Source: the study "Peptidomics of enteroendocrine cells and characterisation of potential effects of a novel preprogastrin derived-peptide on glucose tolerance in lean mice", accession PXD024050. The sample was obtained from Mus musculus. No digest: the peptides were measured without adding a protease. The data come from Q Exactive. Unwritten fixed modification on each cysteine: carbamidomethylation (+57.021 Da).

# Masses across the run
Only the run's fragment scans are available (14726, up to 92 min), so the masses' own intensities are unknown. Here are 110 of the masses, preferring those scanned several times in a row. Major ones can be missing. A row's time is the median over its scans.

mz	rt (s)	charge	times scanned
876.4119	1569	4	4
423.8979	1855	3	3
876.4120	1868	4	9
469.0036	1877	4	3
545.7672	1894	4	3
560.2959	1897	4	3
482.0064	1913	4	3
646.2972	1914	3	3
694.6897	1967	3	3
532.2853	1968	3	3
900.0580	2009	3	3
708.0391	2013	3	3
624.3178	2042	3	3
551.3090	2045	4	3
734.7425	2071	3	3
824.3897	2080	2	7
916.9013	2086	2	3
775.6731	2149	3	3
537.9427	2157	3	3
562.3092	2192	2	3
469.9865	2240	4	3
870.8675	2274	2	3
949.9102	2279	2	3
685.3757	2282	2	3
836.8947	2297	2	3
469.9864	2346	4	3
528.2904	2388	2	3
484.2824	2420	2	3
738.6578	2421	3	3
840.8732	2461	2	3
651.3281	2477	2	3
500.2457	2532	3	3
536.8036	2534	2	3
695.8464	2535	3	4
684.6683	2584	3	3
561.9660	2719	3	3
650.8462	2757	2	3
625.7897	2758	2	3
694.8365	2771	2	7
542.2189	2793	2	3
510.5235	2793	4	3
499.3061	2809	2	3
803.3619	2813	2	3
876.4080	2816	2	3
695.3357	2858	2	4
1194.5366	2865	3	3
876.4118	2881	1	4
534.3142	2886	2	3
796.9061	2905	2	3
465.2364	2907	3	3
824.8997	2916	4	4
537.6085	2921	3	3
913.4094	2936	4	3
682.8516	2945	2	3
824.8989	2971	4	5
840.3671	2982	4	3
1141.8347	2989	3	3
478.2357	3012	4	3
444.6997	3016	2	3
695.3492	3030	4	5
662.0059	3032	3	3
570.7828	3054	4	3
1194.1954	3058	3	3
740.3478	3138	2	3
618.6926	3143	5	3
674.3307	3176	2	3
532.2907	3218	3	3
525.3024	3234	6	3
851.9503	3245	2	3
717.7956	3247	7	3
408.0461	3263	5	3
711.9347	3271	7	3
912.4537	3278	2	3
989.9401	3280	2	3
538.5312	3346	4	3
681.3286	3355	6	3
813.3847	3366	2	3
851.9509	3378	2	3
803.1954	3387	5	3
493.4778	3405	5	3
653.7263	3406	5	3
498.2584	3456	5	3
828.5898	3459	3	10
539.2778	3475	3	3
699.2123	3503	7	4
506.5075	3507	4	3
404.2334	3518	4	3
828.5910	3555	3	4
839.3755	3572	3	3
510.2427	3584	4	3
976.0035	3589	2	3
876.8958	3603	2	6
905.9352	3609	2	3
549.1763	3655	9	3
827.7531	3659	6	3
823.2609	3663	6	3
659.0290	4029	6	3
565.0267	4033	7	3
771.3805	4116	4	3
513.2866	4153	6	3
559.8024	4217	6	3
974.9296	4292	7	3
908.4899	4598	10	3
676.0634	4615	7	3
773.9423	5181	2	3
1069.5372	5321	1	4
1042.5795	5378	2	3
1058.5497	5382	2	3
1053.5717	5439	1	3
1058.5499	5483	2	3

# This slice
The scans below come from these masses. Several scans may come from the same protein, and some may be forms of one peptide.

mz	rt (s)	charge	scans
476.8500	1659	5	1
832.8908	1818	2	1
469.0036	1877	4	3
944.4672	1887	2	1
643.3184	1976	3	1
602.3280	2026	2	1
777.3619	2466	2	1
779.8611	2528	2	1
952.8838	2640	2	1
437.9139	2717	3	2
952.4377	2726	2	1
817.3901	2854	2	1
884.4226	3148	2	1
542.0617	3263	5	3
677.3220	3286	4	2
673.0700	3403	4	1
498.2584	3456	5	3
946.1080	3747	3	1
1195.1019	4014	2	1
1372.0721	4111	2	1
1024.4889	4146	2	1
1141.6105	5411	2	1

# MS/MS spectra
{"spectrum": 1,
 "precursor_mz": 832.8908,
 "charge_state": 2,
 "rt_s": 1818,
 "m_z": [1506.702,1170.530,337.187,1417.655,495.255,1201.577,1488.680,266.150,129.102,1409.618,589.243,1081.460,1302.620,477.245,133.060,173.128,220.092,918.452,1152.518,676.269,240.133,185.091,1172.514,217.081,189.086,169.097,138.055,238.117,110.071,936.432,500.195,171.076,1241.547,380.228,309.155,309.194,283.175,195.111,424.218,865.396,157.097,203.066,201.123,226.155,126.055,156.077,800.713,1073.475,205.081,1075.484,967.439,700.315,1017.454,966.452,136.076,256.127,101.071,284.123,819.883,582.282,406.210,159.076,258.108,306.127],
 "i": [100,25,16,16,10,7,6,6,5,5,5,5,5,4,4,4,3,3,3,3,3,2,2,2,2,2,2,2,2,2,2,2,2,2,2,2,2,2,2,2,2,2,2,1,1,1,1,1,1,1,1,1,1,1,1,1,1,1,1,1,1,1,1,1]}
Ion assignments:
  205.081 y2+
  306.127 y3+
  589.243 y6+
  676.269 y7+
  1073.475 y11+
  1170.530 y12+
  1241.547 y13+
  1506.702 y16+
  159.076 b2+
  256.127 b3+
  424.218 b5+
  495.255 b6+
  1152.518 y12-H2O+
  1488.680 y16-H2O+
  238.117 b3-H2O+
  406.210 b5-H2O+
  477.245 b6-H2O+
  157.097 int. SP-CO
  169.097 int. PA
  185.091 int. SP
  189.086 int. TD-CO
  195.111 int. PP
  203.066 int. DS
  217.081 int. TD
  226.155 int. PK
  240.133 int. PAA
  266.150 int. PPA
  283.175 int. GPK
  284.123 int. PGE
  337.187 int. PPAA
  380.228 int. PGPK
  500.195 int. PGETD
First choice: ASPPAAPGPKDSPGETDA
Posterior probability: 99%
Not ruled out: n/a
From: Glutaminase kidney isoform, mitochondrial (Gls, D3Z7P3)

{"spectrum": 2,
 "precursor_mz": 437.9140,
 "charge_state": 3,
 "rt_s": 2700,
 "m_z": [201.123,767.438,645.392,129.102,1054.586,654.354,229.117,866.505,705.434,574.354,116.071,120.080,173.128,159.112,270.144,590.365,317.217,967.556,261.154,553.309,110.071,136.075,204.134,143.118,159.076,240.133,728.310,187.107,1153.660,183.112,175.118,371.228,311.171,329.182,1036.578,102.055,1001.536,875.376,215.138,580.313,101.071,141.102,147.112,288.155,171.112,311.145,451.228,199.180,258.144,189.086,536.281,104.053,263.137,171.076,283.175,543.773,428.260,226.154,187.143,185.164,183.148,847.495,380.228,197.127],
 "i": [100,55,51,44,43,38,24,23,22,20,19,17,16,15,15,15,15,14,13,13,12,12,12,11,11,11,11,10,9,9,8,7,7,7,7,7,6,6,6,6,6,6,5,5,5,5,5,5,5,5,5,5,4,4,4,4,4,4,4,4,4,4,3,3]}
Ion assignments:
  175.118 y1+
  553.309 y4+
  654.354 y5+
  767.438 y6+
  866.505 y7+
  967.556 y8+
  1054.586 y9+
  1153.660 y10+
  159.076 b2+
  258.144 b3+
  536.281 y4-NH3+
  1036.578 y9-H2O+
  240.133 b3-H2O+
  270.144 int. VST-H2O
  288.155 int. VST
  136.075 immonium Y
First choice: ASVSTVLTSKYR
Posterior probability: 99%
Not ruled out: n/a
From: Hemoglobin subunit alpha (Hba, P01942) (or a close relative)

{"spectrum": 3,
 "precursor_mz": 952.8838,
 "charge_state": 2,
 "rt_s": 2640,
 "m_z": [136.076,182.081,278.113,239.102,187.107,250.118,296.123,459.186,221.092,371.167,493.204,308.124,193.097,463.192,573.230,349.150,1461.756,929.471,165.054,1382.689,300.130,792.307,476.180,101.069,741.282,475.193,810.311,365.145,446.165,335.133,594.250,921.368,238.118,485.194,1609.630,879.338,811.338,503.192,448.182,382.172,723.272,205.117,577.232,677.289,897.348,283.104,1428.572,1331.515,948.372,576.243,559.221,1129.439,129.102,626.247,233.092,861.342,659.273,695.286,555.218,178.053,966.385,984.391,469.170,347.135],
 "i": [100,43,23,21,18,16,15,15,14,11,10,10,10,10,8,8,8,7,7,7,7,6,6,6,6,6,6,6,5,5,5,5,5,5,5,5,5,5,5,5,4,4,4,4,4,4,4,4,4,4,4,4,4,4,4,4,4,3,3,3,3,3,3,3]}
Ion assignments:
  182.081 y1+
  239.102 y2+
  296.123 y3+
  459.186 y4+
  573.230 y5+
  921.368 y8+
  308.124 b3+
  365.145 b4+
  493.204 b5+
  594.250 b6+
  897.348 b9+
  984.391 b10+
  1609.630 b15+
  221.092 y2-H2O+
  278.113 y3-H2O+
  741.282 y7-NH3+
  347.135 b4-H2O+
  475.193 b5-H2O+
  476.180 b5-NH3+
  576.243 b6-H2O+
  577.232 b6-NH3+
  677.289 b7-H2O+
  792.307 b8-H2O+
  879.338 b9-H2O+
  966.385 b10-H2O+
  1129.439 b11-H2O+
  1428.572 b14-H2O+
  300.130 int. GQN
  335.133 int. NYG
  349.150 int. YGQ
  463.192 int. YGQN
  101.069 immonium Q
  136.076 immonium Y
First choice: SGYGQTTDSSYGQNYGGY
Posterior probability: 99%
Not ruled out: n/a
From: TAF15 RNA polymerase II, TATA box binding protein (TBP)-associated factor (Taf15, Q8BQ46)

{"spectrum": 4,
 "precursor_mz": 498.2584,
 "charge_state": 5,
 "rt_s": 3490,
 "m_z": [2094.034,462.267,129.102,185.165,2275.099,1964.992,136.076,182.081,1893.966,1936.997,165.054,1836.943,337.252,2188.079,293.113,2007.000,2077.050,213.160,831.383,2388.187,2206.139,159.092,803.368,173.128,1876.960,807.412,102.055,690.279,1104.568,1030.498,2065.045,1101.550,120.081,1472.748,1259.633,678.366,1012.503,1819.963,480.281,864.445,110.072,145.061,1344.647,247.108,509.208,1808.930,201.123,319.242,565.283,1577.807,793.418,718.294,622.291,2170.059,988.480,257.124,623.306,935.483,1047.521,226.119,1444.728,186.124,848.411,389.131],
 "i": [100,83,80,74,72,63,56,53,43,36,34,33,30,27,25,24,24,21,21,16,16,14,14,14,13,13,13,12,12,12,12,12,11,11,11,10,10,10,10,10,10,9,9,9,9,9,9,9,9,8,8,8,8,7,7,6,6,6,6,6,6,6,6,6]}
Ion assignments:
  182.081 y1+
  690.279 y7+
  803.368 y8+
  988.480 y10+
  623.306 y12++
  1444.728 y14+
  2188.079 y21+
  2275.099 y22+
  2388.187 y23+
  213.160 b2+
  293.113 y2-H2O+
  935.483 y18-NH3++
  2170.059 y21-H2O+
  185.165 a2+
  389.131 int. SGED
  102.055 immonium E
  110.072 immonium H
  136.076 immonium Y
  159.092 immonium W
First choice: VLSGEDKSNIKAAWGKIGGHGAEY
Posterior probability: 90%
Not ruled out: n/a
From: Hemoglobin subunit alpha (Hba, P01942) (or a close relative)

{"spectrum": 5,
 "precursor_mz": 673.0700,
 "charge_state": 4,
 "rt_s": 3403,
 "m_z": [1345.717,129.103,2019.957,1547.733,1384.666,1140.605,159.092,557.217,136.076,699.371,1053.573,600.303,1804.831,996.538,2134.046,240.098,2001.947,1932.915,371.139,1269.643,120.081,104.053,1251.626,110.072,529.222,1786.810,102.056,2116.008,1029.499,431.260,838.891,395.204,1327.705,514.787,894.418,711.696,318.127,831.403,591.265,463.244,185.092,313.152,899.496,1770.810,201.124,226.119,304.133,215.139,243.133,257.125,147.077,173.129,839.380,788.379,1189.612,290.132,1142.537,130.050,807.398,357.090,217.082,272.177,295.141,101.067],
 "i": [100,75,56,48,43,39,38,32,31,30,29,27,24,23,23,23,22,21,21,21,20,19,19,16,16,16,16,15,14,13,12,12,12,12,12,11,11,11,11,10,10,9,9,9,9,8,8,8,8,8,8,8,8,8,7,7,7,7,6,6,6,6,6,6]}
Ion assignments:
  463.244 y3+
  600.303 y4+
  699.371 y5+
  899.496 y7+
  996.538 y8+
  1053.573 y9+
  1140.605 y10+
  1269.643 y11+
  1384.666 y12+
  1547.733 y13+
  838.891 y14++
  1804.831 y15+
  1932.915 y16+
  2019.957 y17+
  711.696 y18+++
  240.098 b2+
  371.139 b3+
  557.217 b4+
  1142.537 b9+
  1251.626 y11-H2O+
  1786.810 y15-H2O+
  894.418 y15-NH3++
  2001.947 y17-H2O+
  2116.008 y18-NH3+
  529.222 a4+
  173.129 int. IS-CO
  185.092 int. PS
  201.124 int. IS
  217.082 int. ES
  290.132 int. MW-CO
  318.127 int. MW
  102.056 immonium E
  104.053 immonium M
  110.072 immonium H
  136.076 immonium Y
  159.092 immonium W
First choice: (pyro)-QQMWISKQEYDESGPSIVHRKC
Posterior probability: 99%
Not ruled out: n/a
From: Actin, cytoplasmic 1 (Actb, P60710) (or a close relative)

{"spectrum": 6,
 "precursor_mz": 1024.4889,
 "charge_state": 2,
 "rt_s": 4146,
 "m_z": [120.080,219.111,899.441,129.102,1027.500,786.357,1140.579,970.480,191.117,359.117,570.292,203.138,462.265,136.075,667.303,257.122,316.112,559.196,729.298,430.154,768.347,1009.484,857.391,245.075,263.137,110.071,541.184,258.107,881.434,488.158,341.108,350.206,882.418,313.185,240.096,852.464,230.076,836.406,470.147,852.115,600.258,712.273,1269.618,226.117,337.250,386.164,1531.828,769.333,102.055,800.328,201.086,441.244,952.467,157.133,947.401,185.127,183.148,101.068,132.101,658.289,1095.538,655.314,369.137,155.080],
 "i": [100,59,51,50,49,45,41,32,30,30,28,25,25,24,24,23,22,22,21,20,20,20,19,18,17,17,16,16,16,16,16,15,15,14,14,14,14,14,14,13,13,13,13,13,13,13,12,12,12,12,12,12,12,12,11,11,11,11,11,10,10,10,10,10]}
Ion assignments:
  132.101 y1+
  203.138 y2+
  350.206 y3+
  185.127 b2+
  313.185 b3+
  441.244 b4+
  786.357 b7+
  899.441 b8+
  970.480 b9+
  1027.500 b10+
  1140.579 b11+
  1269.618 b12+
  768.347 b7-H2O+
  769.333 b7-NH3+
  881.434 b8-H2O+
  882.418 b8-NH3+
  952.467 b9-H2O+
  1009.484 b10-H2O+
  157.133 a2+
  191.117 int. AF-CO
  201.086 int. EA
  219.111 int. AF
  230.076 int. ND
  240.096 int. QE-H2O
  245.075 int. DE
  257.122 int. QQ
  258.107 int. QE
  316.112 int. DEA
  341.108 int. END-H2O
  359.117 int. END
  386.164 int. QQE
  430.154 int. NDEA
  488.158 int. ENDE
  102.055 immonium E
  120.080 immonium F
First choice: LAQQESEIAGIENDEAFAI
Posterior probability: 90%
Not ruled out: n/a
From: Clathrin light chain A (Clta, O08585)

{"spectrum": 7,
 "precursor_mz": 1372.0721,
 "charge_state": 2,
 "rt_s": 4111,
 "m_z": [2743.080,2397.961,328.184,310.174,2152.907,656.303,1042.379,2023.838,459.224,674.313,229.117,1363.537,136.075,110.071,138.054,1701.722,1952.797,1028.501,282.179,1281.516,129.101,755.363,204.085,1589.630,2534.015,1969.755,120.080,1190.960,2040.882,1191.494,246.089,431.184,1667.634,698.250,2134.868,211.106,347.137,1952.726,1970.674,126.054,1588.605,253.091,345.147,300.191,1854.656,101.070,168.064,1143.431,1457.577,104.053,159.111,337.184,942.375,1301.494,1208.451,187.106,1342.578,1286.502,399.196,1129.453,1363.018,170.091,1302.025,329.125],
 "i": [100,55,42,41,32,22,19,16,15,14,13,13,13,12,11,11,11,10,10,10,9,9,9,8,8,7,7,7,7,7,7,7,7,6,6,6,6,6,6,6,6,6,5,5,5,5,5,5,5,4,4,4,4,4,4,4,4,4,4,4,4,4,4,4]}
Ion assignments:
  345.147 y2+
  1042.379 y8+
  1286.502 y10+
  1667.634 y13+
  1208.451 y20++
  229.117 b2+
  328.184 b3+
  459.224 b4+
  674.313 b6+
  1342.578 b12+
  1701.722 b15+
  2152.907 b19+
  1281.516 b22++
  1952.726 y16-H2O+
  211.106 b2-H2O+
  310.174 b3-H2O+
  656.303 b6-H2O+
  755.363 b7-H2O+
  2134.868 b19-H2O+
  1191.494 b21-NH3++
  300.191 a3+
  1363.537 prec-NH3++
  159.111 int. SV-CO
  187.106 int. SV
  246.089 int. MN
  253.091 int. HD
  329.125 int. MNT-H2O
  347.137 int. MNT
  101.070 immonium Q
  104.053 immonium M
  110.071 immonium H
  136.075 immonium Y
First choice: (ac)-VSVMNTVDTSHEDMIHDAQMDYY
Posterior probability: 99%
Not ruled out: n/a
From: Protein SEC13 homolog (Sec13, Q9D1M0)

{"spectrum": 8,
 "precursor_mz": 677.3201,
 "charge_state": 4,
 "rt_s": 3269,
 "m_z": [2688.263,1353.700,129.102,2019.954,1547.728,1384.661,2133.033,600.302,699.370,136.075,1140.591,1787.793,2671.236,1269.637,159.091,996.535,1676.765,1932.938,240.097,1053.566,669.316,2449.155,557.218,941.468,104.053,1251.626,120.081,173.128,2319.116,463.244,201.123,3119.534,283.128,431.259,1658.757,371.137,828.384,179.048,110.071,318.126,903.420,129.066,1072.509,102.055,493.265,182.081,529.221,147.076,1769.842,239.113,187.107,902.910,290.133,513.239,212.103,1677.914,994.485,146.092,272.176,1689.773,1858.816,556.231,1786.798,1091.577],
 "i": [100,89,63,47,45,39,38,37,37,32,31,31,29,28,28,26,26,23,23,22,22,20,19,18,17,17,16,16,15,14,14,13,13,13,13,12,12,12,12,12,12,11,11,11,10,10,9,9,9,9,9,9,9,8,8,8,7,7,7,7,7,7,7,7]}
Against scan 5, this peptide measures about 17.00 Da heavier. Shared peaks include scan 5's y5+, y8+, y9+, y10+, y11+, y12+, y13+ and y17+.
Ion assignments:
  179.048 y1+
  463.244 y3+
  600.302 y4+
  699.370 y5+
  996.535 y8+
  1053.566 y9+
  1140.591 y10+
  1269.637 y11+
  1384.661 y12+
  1547.728 y13+
  1676.765 y14+
  902.910 y15++
  2019.954 y17+
  2133.033 y18+
  2319.116 y19+
  1251.626 y11-H2O+
  1658.757 y14-H2O+
  1786.798 y15-H2O+
  1787.793 y15-NH3+
  239.113 b2-H2O+
  240.097 b2-NH3+
  371.137 b3-NH3+
  556.231 b4-H2O+
  557.218 b4-NH3+
  669.316 b5-H2O+
  173.128 int. IS-CO
  201.123 int. IS
  290.133 int. MW-CO
  318.126 int. MW
  102.055 immonium E
  104.053 immonium M
  110.071 immonium H
  136.075 immonium Y
  159.091 immonium W
First choice: QQMWISKQEYDESGPSIVHRKC
Posterior probability: 90%
Not ruled out: n/a
From: Actin, cytoplasmic 1 (Actb, P60710) (or a close relative)

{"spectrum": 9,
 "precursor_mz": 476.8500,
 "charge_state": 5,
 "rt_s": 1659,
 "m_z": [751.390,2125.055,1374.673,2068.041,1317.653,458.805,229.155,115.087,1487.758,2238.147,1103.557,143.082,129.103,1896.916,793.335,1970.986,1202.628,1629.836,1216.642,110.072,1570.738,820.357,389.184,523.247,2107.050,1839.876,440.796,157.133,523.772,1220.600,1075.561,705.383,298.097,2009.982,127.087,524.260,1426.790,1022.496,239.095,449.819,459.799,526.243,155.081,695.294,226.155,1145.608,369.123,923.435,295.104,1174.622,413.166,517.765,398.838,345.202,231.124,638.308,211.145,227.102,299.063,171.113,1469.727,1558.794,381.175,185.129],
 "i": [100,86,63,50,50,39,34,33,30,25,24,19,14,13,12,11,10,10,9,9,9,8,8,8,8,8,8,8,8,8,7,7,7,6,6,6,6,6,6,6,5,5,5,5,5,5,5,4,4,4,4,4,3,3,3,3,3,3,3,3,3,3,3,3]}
Ion assignments:
  229.155 y2+
  389.184 y3+
  526.243 y4+
  751.390 y6+
  923.435 y8+
  1022.496 y9+
  1570.738 y15+
  1970.986 y19+
  2068.041 y20+
  2125.055 y21+
  2238.147 y22+
  143.082 b2+
  1629.836 b18+
  211.145 y2-H2O+
  1896.916 y18-NH3+
  2107.050 y21-H2O+
  115.087 a2+
  127.087 int. GP-CO
  155.081 int. GP
  157.133 int. AL-CO
  171.113 int. LG
  185.129 int. AL
  226.155 int. KP
  227.102 int. PE
  298.097 int. HC
  523.247 int. PKHC
  110.072 immonium H
First choice: AALGPGSKKPEGAGHVGDPKHCPL
Posterior probability: 90%
Not ruled out: n/a
From: RIKEN cDNA 2200002D01 gene (2200002D01Rik, Q9D809)

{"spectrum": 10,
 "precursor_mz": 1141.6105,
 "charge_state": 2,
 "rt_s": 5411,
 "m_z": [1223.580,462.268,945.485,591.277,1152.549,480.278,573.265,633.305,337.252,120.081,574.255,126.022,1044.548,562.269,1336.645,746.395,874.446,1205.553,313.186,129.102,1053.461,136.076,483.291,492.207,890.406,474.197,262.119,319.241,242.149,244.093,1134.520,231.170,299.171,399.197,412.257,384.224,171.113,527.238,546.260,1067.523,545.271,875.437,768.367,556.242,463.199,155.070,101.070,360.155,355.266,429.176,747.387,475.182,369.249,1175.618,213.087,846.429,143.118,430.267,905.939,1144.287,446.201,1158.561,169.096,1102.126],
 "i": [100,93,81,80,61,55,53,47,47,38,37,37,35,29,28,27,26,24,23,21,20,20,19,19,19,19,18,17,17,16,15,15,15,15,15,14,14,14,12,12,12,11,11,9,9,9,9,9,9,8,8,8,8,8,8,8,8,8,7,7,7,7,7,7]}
Ion assignments:
  169.096 b2+
  463.199 b4+
  562.269 b5+
  633.305 b6+
  746.395 b7+
  874.446 b8+
  945.485 b9+
  1044.548 b10+
  171.113 y2-H2O+
  101.070 immonium Q
  136.076 immonium Y
First choice: PAMYVAIQAVLSLYASGRTTGI
Posterior probability: 70%
Not ruled out: n/a
From: Actin, cytoplasmic 1 (Actb, P60710) (or a close relative), if the peptide is right

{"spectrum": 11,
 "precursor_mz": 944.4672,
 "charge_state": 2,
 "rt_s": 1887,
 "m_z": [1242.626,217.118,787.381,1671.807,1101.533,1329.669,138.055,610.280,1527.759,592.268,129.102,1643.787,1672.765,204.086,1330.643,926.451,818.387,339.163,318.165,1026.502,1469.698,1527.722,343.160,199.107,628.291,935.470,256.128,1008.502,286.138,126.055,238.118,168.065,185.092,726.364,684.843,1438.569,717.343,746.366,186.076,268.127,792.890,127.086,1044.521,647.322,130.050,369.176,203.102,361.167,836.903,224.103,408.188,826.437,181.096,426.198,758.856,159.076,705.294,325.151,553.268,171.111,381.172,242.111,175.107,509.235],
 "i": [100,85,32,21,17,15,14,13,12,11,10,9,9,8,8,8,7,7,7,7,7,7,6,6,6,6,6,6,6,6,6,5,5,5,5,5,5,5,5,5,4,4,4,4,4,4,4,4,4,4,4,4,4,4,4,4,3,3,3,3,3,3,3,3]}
Ion assignments:
  217.118 y2+
  318.165 y3+
  787.381 y8+
  1044.521 y10+
  1242.626 y12+
  1329.669 y13+
  1527.759 y15+
  792.890 y16++
  203.102 b2+
  361.167 b4+
  1101.533 b11+
  1671.807 b17+
  199.107 y2-H2O+
  926.451 y9-NH3+
  1026.502 y10-H2O+
  185.092 b2-H2O+
  286.138 b3-H2O+
  343.160 b4-H2O+
  628.291 b7-H2O+
  175.107 a2+
  935.470 prec-H2O++
  159.076 int. TG
  238.118 int. TGP-H2O
  256.128 int. TGP
First choice: TTTGPTSPTTRPPSTSTPT
Posterior probability: 99%
Not ruled out: n/a
From: Mucin-2 (Muc2, Q80Z19)

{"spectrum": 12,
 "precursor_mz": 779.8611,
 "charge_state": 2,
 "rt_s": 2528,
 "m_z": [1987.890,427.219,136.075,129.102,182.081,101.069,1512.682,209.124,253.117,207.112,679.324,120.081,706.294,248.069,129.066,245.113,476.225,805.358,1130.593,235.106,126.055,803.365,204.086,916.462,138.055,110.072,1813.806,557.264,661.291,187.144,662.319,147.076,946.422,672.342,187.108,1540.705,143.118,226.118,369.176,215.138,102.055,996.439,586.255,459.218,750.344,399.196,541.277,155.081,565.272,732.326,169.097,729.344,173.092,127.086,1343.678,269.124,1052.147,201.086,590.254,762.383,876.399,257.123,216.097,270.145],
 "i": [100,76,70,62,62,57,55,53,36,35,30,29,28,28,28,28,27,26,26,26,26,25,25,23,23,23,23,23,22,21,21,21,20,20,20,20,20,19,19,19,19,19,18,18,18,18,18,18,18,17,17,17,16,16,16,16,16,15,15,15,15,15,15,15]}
Ion assignments:
  182.081 y1+
  253.117 y2+
  129.066 b2+
  257.123 b3+
  557.264 b7+
  729.344 b9+
  235.106 y2-H2O+
  101.069 a2+
  136.075 immonium Y
First choice: GAQSAAAATGSYGAAAAY
Posterior probability: 90%
Not ruled out: n/a
From: RNA-binding protein 14 (Rbm14, Q8C2Q3)

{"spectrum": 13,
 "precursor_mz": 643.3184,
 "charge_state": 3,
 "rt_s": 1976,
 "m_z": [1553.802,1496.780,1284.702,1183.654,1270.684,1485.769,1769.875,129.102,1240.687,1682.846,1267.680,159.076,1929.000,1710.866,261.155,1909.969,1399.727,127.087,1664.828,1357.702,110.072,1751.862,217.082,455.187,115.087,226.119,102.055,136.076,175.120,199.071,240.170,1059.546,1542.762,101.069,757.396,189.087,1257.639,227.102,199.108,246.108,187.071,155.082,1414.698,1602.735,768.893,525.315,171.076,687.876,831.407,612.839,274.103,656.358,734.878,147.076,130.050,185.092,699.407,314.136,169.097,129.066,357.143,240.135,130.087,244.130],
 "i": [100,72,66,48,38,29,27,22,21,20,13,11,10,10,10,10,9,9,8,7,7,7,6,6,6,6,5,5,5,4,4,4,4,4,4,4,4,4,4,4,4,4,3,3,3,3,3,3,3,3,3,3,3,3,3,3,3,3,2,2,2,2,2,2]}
Ion assignments:
  175.120 y1+
  1183.654 y12+
  1270.684 y13+
  1399.727 y14+
  1496.780 y15+
  1553.802 y16+
  1682.846 y17+
  1769.875 y18+
  159.076 b2+
  246.108 b3+
  768.893 y16-NH3++
  1664.828 y17-H2O+
  1751.862 y18-H2O+
  357.143 b4-H2O+
  101.069 int. AG-CO
  127.087 int. GP-CO
  129.066 int. AG
  155.082 int. GP
  185.092 int. SP
  187.071 int. EG
  189.087 int. SE-CO
  199.071 int. SE-H2O
  199.108 int. PE-CO
  217.082 int. SE
  227.102 int. PE
  274.103 int. SEG
  314.136 int. PES
  102.055 immonium E
First choice: SASEGPESPGSSRPSVAGLR
Posterior probability: 90%
Not ruled out: n/a
From: PDZ and LIM domain protein 5 (Pdlim5, Q8CI51)

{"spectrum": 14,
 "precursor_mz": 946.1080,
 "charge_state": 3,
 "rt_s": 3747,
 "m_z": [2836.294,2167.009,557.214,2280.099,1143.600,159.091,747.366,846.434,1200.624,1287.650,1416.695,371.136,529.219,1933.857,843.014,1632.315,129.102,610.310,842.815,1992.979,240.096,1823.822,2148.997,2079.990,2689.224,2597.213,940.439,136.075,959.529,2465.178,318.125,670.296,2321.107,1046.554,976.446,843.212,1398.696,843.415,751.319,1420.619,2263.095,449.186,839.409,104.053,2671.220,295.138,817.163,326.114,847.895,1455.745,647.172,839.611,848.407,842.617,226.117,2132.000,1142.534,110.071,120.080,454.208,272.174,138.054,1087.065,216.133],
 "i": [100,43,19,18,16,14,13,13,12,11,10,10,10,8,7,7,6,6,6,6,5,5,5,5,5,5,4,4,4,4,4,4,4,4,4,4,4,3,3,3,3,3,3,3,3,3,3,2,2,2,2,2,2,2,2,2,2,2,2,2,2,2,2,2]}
Compared with scan 5, this peptide measures about 147.05 Da heavier. Shared peaks include scan 5's b2+, b3+ and b4+. Moved by the same mass: scan 5's y3+ to 610.310 (y4+ here), y4+ to 747.366 (y5+ here), y5+ to 846.434 (y6+ here), y7+ to 1046.554 (y8+ here), y8+ to 1143.600 (y9+ here).
Ion assignments:
  326.114 y2+
  454.208 y3+
  610.310 y4+
  747.366 y5+
  846.434 y6+
  1046.554 y8+
  1143.600 y9+
  1200.624 y10+
  1287.650 y11+
  1416.695 y12+
  847.895 y14++
  1823.822 y15+
  976.446 y16++
  2079.990 y17+
  2167.009 y18+
  2280.099 y19+
  2597.213 y21+
  240.096 b2+
  371.136 b3+
  557.214 b4+
  670.296 b5+
  1420.619 b11+
  2671.220 b22+
  1398.696 y12-H2O+
  1933.857 y16-H2O+
  2148.997 y18-H2O+
  529.219 a4+
  2836.294 prec+
  216.133 int. SK
  318.125 int. MW
  104.053 immonium M
  110.071 immonium H
  120.080 immonium F
  136.075 immonium Y
  159.091 immonium W
First choice: (pyro)-QQMWISKQEYDESGPSIVHRKCF
Posterior probability: 99%
Not ruled out: n/a
From: Actin, cytoplasmic 1 (Actb, P60710) (or a close relative)

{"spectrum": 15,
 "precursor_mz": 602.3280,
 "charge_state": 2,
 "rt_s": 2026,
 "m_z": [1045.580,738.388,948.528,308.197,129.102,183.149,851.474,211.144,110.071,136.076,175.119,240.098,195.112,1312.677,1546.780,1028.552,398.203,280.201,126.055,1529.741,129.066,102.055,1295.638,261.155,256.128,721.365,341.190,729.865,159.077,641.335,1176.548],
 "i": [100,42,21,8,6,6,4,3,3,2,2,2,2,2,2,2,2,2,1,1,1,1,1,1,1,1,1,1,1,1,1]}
Ion assignments:
  398.203 y4+
  641.335 y6+
  738.388 y7+
  851.474 y8+
  948.528 y9+
  1045.580 y10+
  159.077 b2+
  256.128 b3+
  129.066 y1-H2O+
  721.365 y7-NH3+
  1028.552 y10-NH3+
  183.149 int. PI-CO
  195.112 int. PP
  211.144 int. PI
  308.197 int. PPI
First choice: SAPPIPSRPGPQ
Posterior probability: 99%
Not ruled out: n/a
From: Dynamin-2 (Dnm2, P39054)

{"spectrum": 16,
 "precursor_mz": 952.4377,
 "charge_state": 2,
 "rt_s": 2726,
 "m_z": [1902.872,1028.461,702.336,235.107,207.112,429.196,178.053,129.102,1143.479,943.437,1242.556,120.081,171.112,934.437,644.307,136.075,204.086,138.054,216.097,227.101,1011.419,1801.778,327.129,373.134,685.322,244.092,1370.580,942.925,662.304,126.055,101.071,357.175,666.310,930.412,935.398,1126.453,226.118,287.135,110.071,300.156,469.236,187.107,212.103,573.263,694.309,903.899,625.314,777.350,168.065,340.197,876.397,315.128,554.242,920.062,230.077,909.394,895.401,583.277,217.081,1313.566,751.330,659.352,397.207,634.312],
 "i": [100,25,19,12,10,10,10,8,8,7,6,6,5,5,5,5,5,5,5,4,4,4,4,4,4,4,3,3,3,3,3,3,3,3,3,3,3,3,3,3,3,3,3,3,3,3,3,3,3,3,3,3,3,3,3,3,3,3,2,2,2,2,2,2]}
Ion assignments:
  702.336 y6+
  1028.461 y9+
  1143.479 y10+
  1242.556 y11+
  1313.566 y12+
  235.107 b2+
  662.304 b7+
  876.397 b9+
  216.097 y2-H2O+
  217.081 y2-NH3+
  685.322 y6-NH3+
  1011.419 y9-NH3+
  1126.453 y10-NH3+
  573.263 b6-H2O+
  644.307 b7-H2O+
  207.112 a2+
  634.312 a7+
  943.437 prec-H2O++
  244.092 int. GEG
  300.156 int. LGE
  315.128 int. GEGA
  327.129 int. DPN
  340.197 int. PNK
  357.175 int. LGEG
  469.236 int. PNKE
  583.277 int. PNKEN
  120.081 immonium F
First choice: SFLGEGAVDPNDPNKENT
Posterior probability: 90%
Not ruled out: n/a
From: Ras GTPase-activating-like protein IQGAP2 (Iqgap2, Q3UQ44)

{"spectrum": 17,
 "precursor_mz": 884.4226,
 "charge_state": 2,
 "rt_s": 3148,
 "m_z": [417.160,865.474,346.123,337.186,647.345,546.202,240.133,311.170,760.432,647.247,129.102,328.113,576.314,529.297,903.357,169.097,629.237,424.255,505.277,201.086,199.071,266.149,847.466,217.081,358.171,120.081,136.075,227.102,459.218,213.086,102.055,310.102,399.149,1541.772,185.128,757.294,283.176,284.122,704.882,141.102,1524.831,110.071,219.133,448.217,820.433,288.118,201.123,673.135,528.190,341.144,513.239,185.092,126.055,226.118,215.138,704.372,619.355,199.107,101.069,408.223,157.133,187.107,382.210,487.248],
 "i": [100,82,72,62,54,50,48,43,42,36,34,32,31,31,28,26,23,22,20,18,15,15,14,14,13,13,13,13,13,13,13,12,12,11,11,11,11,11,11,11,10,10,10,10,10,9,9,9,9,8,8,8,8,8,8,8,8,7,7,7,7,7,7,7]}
Ion assignments:
  219.133 y2+
  529.297 y6+
  865.474 y10+
  217.081 b2+
  346.123 b3+
  417.160 b4+
  546.202 b5+
  647.247 b6+
  903.357 b8+
  201.123 y2-H2O+
  847.466 y10-H2O+
  199.071 b2-H2O+
  328.113 b3-H2O+
  399.149 b4-H2O+
  528.190 b5-H2O+
  629.237 b6-H2O+
  757.294 b7-H2O+
  102.055 a1+
  141.102 int. PA-CO
  157.133 int. AL-CO
  169.097 int. PA
  185.128 int. AL
  201.086 int. EA
  226.118 int. QP
  240.133 int. PAA
  266.149 int. PPA
  288.118 int. SEA
  311.170 int. AAPA
  337.186 int. PPAA
  358.171 int. TQQ
  408.223 int. PAAPA
  424.255 int. PAAAL
  505.277 int. PPAAPA
  101.069 immonium Q
First choice: (ac)-SSEAETQQPPAAPAAALS
Posterior probability: 90%
Not ruled out: n/a
From: Y-box-binding protein 1 (Ybx1, P62960)

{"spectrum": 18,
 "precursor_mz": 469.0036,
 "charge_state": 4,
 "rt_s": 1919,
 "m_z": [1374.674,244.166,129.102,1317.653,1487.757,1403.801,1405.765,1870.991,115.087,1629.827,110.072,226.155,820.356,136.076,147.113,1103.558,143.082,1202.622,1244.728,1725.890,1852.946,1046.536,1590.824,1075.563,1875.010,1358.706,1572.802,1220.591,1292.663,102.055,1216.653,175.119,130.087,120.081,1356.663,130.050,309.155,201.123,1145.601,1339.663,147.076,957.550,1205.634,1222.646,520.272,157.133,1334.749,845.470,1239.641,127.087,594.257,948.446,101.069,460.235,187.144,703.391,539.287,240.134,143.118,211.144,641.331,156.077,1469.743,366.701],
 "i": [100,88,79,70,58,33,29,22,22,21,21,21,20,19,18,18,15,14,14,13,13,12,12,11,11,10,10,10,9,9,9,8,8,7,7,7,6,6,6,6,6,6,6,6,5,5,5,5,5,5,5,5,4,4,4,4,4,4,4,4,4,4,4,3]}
Against scan 9, the neutral mass is about 507.23 Da lighter. Shared peaks include that scan's b2+ and b18+. Moved by the same mass: scan 9's y6+ to 244.166 (y2+ here).
Ion assignments:
  147.113 y1+
  244.166 y2+
  143.082 b2+
  1358.706 b15+
  1629.827 b18+
  129.102 y1-H2O+
  130.087 y1-NH3+
  226.155 y2-H2O+
  948.446 y10-H2O+
  115.087 a2+
  102.055 immonium E
  110.072 immonium H
First choice: AALGPGSKKPEGAGHVGDPK
Posterior probability: 60%
Not ruled out: n/a
From: RIKEN cDNA 2200002D01 gene (2200002D01Rik, Q9D809), if the peptide is right

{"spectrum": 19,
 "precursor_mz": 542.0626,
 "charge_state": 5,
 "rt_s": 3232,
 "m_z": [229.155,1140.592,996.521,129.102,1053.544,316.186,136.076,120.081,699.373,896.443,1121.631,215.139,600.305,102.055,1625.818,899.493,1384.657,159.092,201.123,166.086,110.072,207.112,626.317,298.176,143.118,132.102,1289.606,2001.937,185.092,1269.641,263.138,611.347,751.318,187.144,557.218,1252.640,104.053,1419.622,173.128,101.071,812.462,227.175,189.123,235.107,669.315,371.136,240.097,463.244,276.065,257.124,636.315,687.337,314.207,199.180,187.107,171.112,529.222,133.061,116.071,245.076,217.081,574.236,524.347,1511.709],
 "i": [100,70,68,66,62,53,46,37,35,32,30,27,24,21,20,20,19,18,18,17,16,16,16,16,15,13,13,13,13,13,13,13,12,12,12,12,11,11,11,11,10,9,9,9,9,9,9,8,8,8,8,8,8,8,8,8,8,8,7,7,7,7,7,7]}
The same neutral mass as scan 8, in a different charge state. The peaks in common include that scan's y3+, y4+, y5+, y8+, y9+, y10+, y11+ and y12+.
Ion assignments:
  463.244 y3+
  600.305 y4+
  699.373 y5+
  812.462 y6+
  899.493 y7+
  996.521 y8+
  1053.544 y9+
  1140.592 y10+
  1269.641 y11+
  1384.657 y12+
  1289.606 y21++
  257.124 b2+
  574.236 b4+
  687.337 b5+
  626.317 y11-H2O++
  2001.937 y17-H2O+
  240.097 b2-NH3+
  371.136 b3-NH3+
  557.218 b4-NH3+
  669.315 b5-H2O+
  1419.622 b11-H2O+
  101.071 a1+
  173.128 int. IS-CO
  185.092 int. PS
  201.123 int. IS
  217.081 int. ES
  245.076 int. DE
  298.176 int. PSI
  102.055 immonium E
  104.053 immonium M
  110.072 immonium H
  136.076 immonium Y
  159.092 immonium W
First choice: QQMWISKQEYDESGPSIVHRKC
Posterior probability: 99%
Not ruled out: n/a
From: Actin, cytoplasmic 1 (Actb, P60710) (or a close relative)

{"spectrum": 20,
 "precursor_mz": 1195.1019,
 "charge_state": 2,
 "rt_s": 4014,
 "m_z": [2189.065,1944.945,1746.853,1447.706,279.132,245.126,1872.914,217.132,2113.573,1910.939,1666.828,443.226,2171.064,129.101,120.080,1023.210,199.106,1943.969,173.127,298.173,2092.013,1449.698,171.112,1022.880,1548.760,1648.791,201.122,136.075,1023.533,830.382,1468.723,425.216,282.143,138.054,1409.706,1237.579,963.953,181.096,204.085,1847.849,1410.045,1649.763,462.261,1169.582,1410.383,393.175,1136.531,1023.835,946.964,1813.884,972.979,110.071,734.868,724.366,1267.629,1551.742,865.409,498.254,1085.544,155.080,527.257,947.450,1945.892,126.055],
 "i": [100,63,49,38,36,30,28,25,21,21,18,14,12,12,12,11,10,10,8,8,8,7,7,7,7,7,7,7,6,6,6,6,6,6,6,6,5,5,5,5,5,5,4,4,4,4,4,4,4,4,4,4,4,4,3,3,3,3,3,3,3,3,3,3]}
Ion assignments:
  279.132 y2+
  393.175 y3+
  1136.531 y11+
  1237.579 y12+
  1447.706 y14+
  724.366 y14++
  1548.760 y15+
  1746.853 y17+
  1944.945 y19+
  972.979 y19++
  2092.013 y20+
  2189.065 y21+
  201.122 b2+
  298.173 b3+
  865.409 y17-NH3++
  2171.064 y21-H2O+
  173.127 a2+
  171.112 int. PT-CO
  181.096 int. PT-H2O
  199.106 int. PT
  217.132 int. PF-CO
  245.126 int. PF
  443.226 int. PFPT
  498.254 int. PTPTT
  120.080 immonium F
  136.075 immonium Y
First choice: SIPFPTPTTPLTGRDGSLASNPY
Posterior probability: 90%
Not ruled out: n/a
From: Ubiquitin-associated protein 2-like (Ubap2l, Q80X50)

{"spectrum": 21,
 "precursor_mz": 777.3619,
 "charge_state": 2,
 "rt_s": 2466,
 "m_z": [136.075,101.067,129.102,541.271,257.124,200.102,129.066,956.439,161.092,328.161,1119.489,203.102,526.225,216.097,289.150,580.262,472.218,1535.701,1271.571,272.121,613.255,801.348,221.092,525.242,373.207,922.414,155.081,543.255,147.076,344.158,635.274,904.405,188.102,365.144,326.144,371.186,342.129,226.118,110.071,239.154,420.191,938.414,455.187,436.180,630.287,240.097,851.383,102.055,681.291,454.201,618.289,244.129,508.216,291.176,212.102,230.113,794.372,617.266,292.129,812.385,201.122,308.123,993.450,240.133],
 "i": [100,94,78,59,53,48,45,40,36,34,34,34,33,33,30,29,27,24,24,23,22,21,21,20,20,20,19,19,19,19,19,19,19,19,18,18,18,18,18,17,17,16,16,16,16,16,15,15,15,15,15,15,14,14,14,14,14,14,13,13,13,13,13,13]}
Ion assignments:
  161.092 y2+
  289.150 y3+
  580.262 y6+
  216.097 b2+
  344.158 b3+
  472.218 b5+
  543.255 b6+
  630.287 b7+
  272.121 y3-NH3+
  993.450 y11-H2O+
  326.144 b3-H2O+
  454.201 b5-H2O+
  455.187 b5-NH3+
  525.242 b6-H2O+
  526.225 b6-NH3+
  613.255 b7-NH3+
  812.385 b9-H2O+
  956.439 b11-H2O+
  1119.489 b12-H2O+
  188.102 a2+
  200.102 int. GAA
  212.102 int. AAS-H2O
  230.113 int. AAS
  257.124 int. QGA
  292.129 int. YGA
  308.123 int. GSY
  328.161 int. QGAA
  365.144 int. GSYG
  420.191 int. YGAQ
  136.075 immonium Y
First choice: NTQGAASSLGSYGAQAA
Posterior probability: 99%
Not ruled out: n/a
From: RNA-binding protein 14 (Rbm14, Q8C2Q3)

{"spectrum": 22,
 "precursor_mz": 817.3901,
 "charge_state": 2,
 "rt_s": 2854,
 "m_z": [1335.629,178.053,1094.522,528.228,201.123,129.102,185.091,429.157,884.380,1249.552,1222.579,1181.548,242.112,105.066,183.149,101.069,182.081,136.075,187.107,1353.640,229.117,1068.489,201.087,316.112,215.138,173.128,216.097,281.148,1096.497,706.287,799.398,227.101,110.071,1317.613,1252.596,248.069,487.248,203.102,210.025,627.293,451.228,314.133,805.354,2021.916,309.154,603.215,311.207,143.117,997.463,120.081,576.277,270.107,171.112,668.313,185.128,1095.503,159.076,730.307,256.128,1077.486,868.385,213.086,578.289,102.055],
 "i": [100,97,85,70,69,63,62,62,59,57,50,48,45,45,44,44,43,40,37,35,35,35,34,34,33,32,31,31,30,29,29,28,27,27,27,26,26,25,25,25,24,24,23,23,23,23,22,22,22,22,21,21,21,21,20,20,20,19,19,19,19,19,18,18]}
Ion assignments:
  182.081 y1+
  281.148 y2+
  1095.503 y9+
  185.091 b2+
  242.112 b3+
  1181.548 b11+
  1252.596 b12+
  1353.640 b13+
  1077.486 y9-H2O+
  1335.629 b13-H2O+
  101.069 immonium Q
  102.055 immonium E
  136.075 immonium Y
First choice: (ac)-AAGPISERNQDATVY
Posterior probability: 90%
Not ruled out: n/a
From: Splicing factor 3B subunit 4 (Sf3b4, Q8QZY9)

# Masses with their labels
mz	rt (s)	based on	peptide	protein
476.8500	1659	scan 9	AALGPGSKKPEGAGHVGDPKHCPL	RIKEN cDNA 2200002D01 gene (Q9D809)
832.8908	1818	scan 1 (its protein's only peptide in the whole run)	ASPPAAPGPKDSPGETDA	Gls (rests on one peptide)
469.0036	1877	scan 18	AALGPGSKKPEGAGHVGDPK (uncertain)	RIKEN cDNA 2200002D01 gene (Q9D809), if the peptide is right
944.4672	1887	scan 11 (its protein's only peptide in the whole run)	TTTGPTSPTTRPPSTSTPT	Muc2 (rests on one peptide)
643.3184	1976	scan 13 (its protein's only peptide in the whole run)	SASEGPESPGSSRPSVAGLR	Pdlim5 (rests on one peptide)
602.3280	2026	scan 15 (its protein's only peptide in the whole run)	SAPPIPSRPGPQ	Dnm2 (rests on one peptide)
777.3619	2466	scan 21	NTQGAASSLGSYGAQAA	Rbm14
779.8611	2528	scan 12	GAQSAAAATGSYGAAAAY	Rbm14
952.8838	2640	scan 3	SGYGQTTDSSYGQNYGGY	Taf15
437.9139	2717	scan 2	ASVSTVLTSKYR	Hba (or a close relative)
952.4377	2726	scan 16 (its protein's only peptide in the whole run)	SFLGEGAVDPNDPNKENT	Iqgap2 (rests on one peptide)
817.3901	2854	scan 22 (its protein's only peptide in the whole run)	(ac)-AAGPISERNQDATVY	Sf3b4 (rests on one peptide)
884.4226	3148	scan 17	(ac)-SSEAETQQPPAAPAAALS	Ybx1
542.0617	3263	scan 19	QQMWISKQEYDESGPSIVHRKC	Actb (or a close relative)
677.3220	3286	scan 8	QQMWISKQEYDESGPSIVHRKC	Actb (or a close relative)
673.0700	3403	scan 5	(pyro)-QQMWISKQEYDESGPSIVHRKC	Actb (or a close relative)
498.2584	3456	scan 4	VLSGEDKSNIKAAWGKIGGHGAEY	Hba (or a close relative)
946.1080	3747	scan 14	(pyro)-QQMWISKQEYDESGPSIVHRKCF	Actb (or a close relative)
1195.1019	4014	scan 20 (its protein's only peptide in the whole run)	SIPFPTPTTPLTGRDGSLASNPY	Ubap2l (rests on one peptide)
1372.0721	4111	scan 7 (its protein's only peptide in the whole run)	(ac)-VSVMNTVDTSHEDMIHDAQMDYY	Sec13 (rests on one peptide)
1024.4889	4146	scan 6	LAQQESEIAGIENDEAFAI	Clta
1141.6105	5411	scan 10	PAMYVAIQAVLSLYASGRTTGI (uncertain)	Actb (or a close relative), if the peptide is right

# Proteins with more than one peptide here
- Scans 2 and 4: 2 peptides of Hemoglobin subunit alpha (Hba, P01942). These scans cover residues 2-25 and 131-142 of its 142 residues.
- Scans 5, 8, 14 and 19: 2 peptides of Actin, cytoplasmic 1 (Actb, P60710). These scans cover residues 353-375 of its 375 residues. Each could also come from a close relative. Scan 10 may belong here too.
- Scans 12 and 21: 2 peptides of RNA-binding protein 14 (Rbm14, Q8C2Q3). These scans cover residues 366-382 and 487-504 of its 669 residues.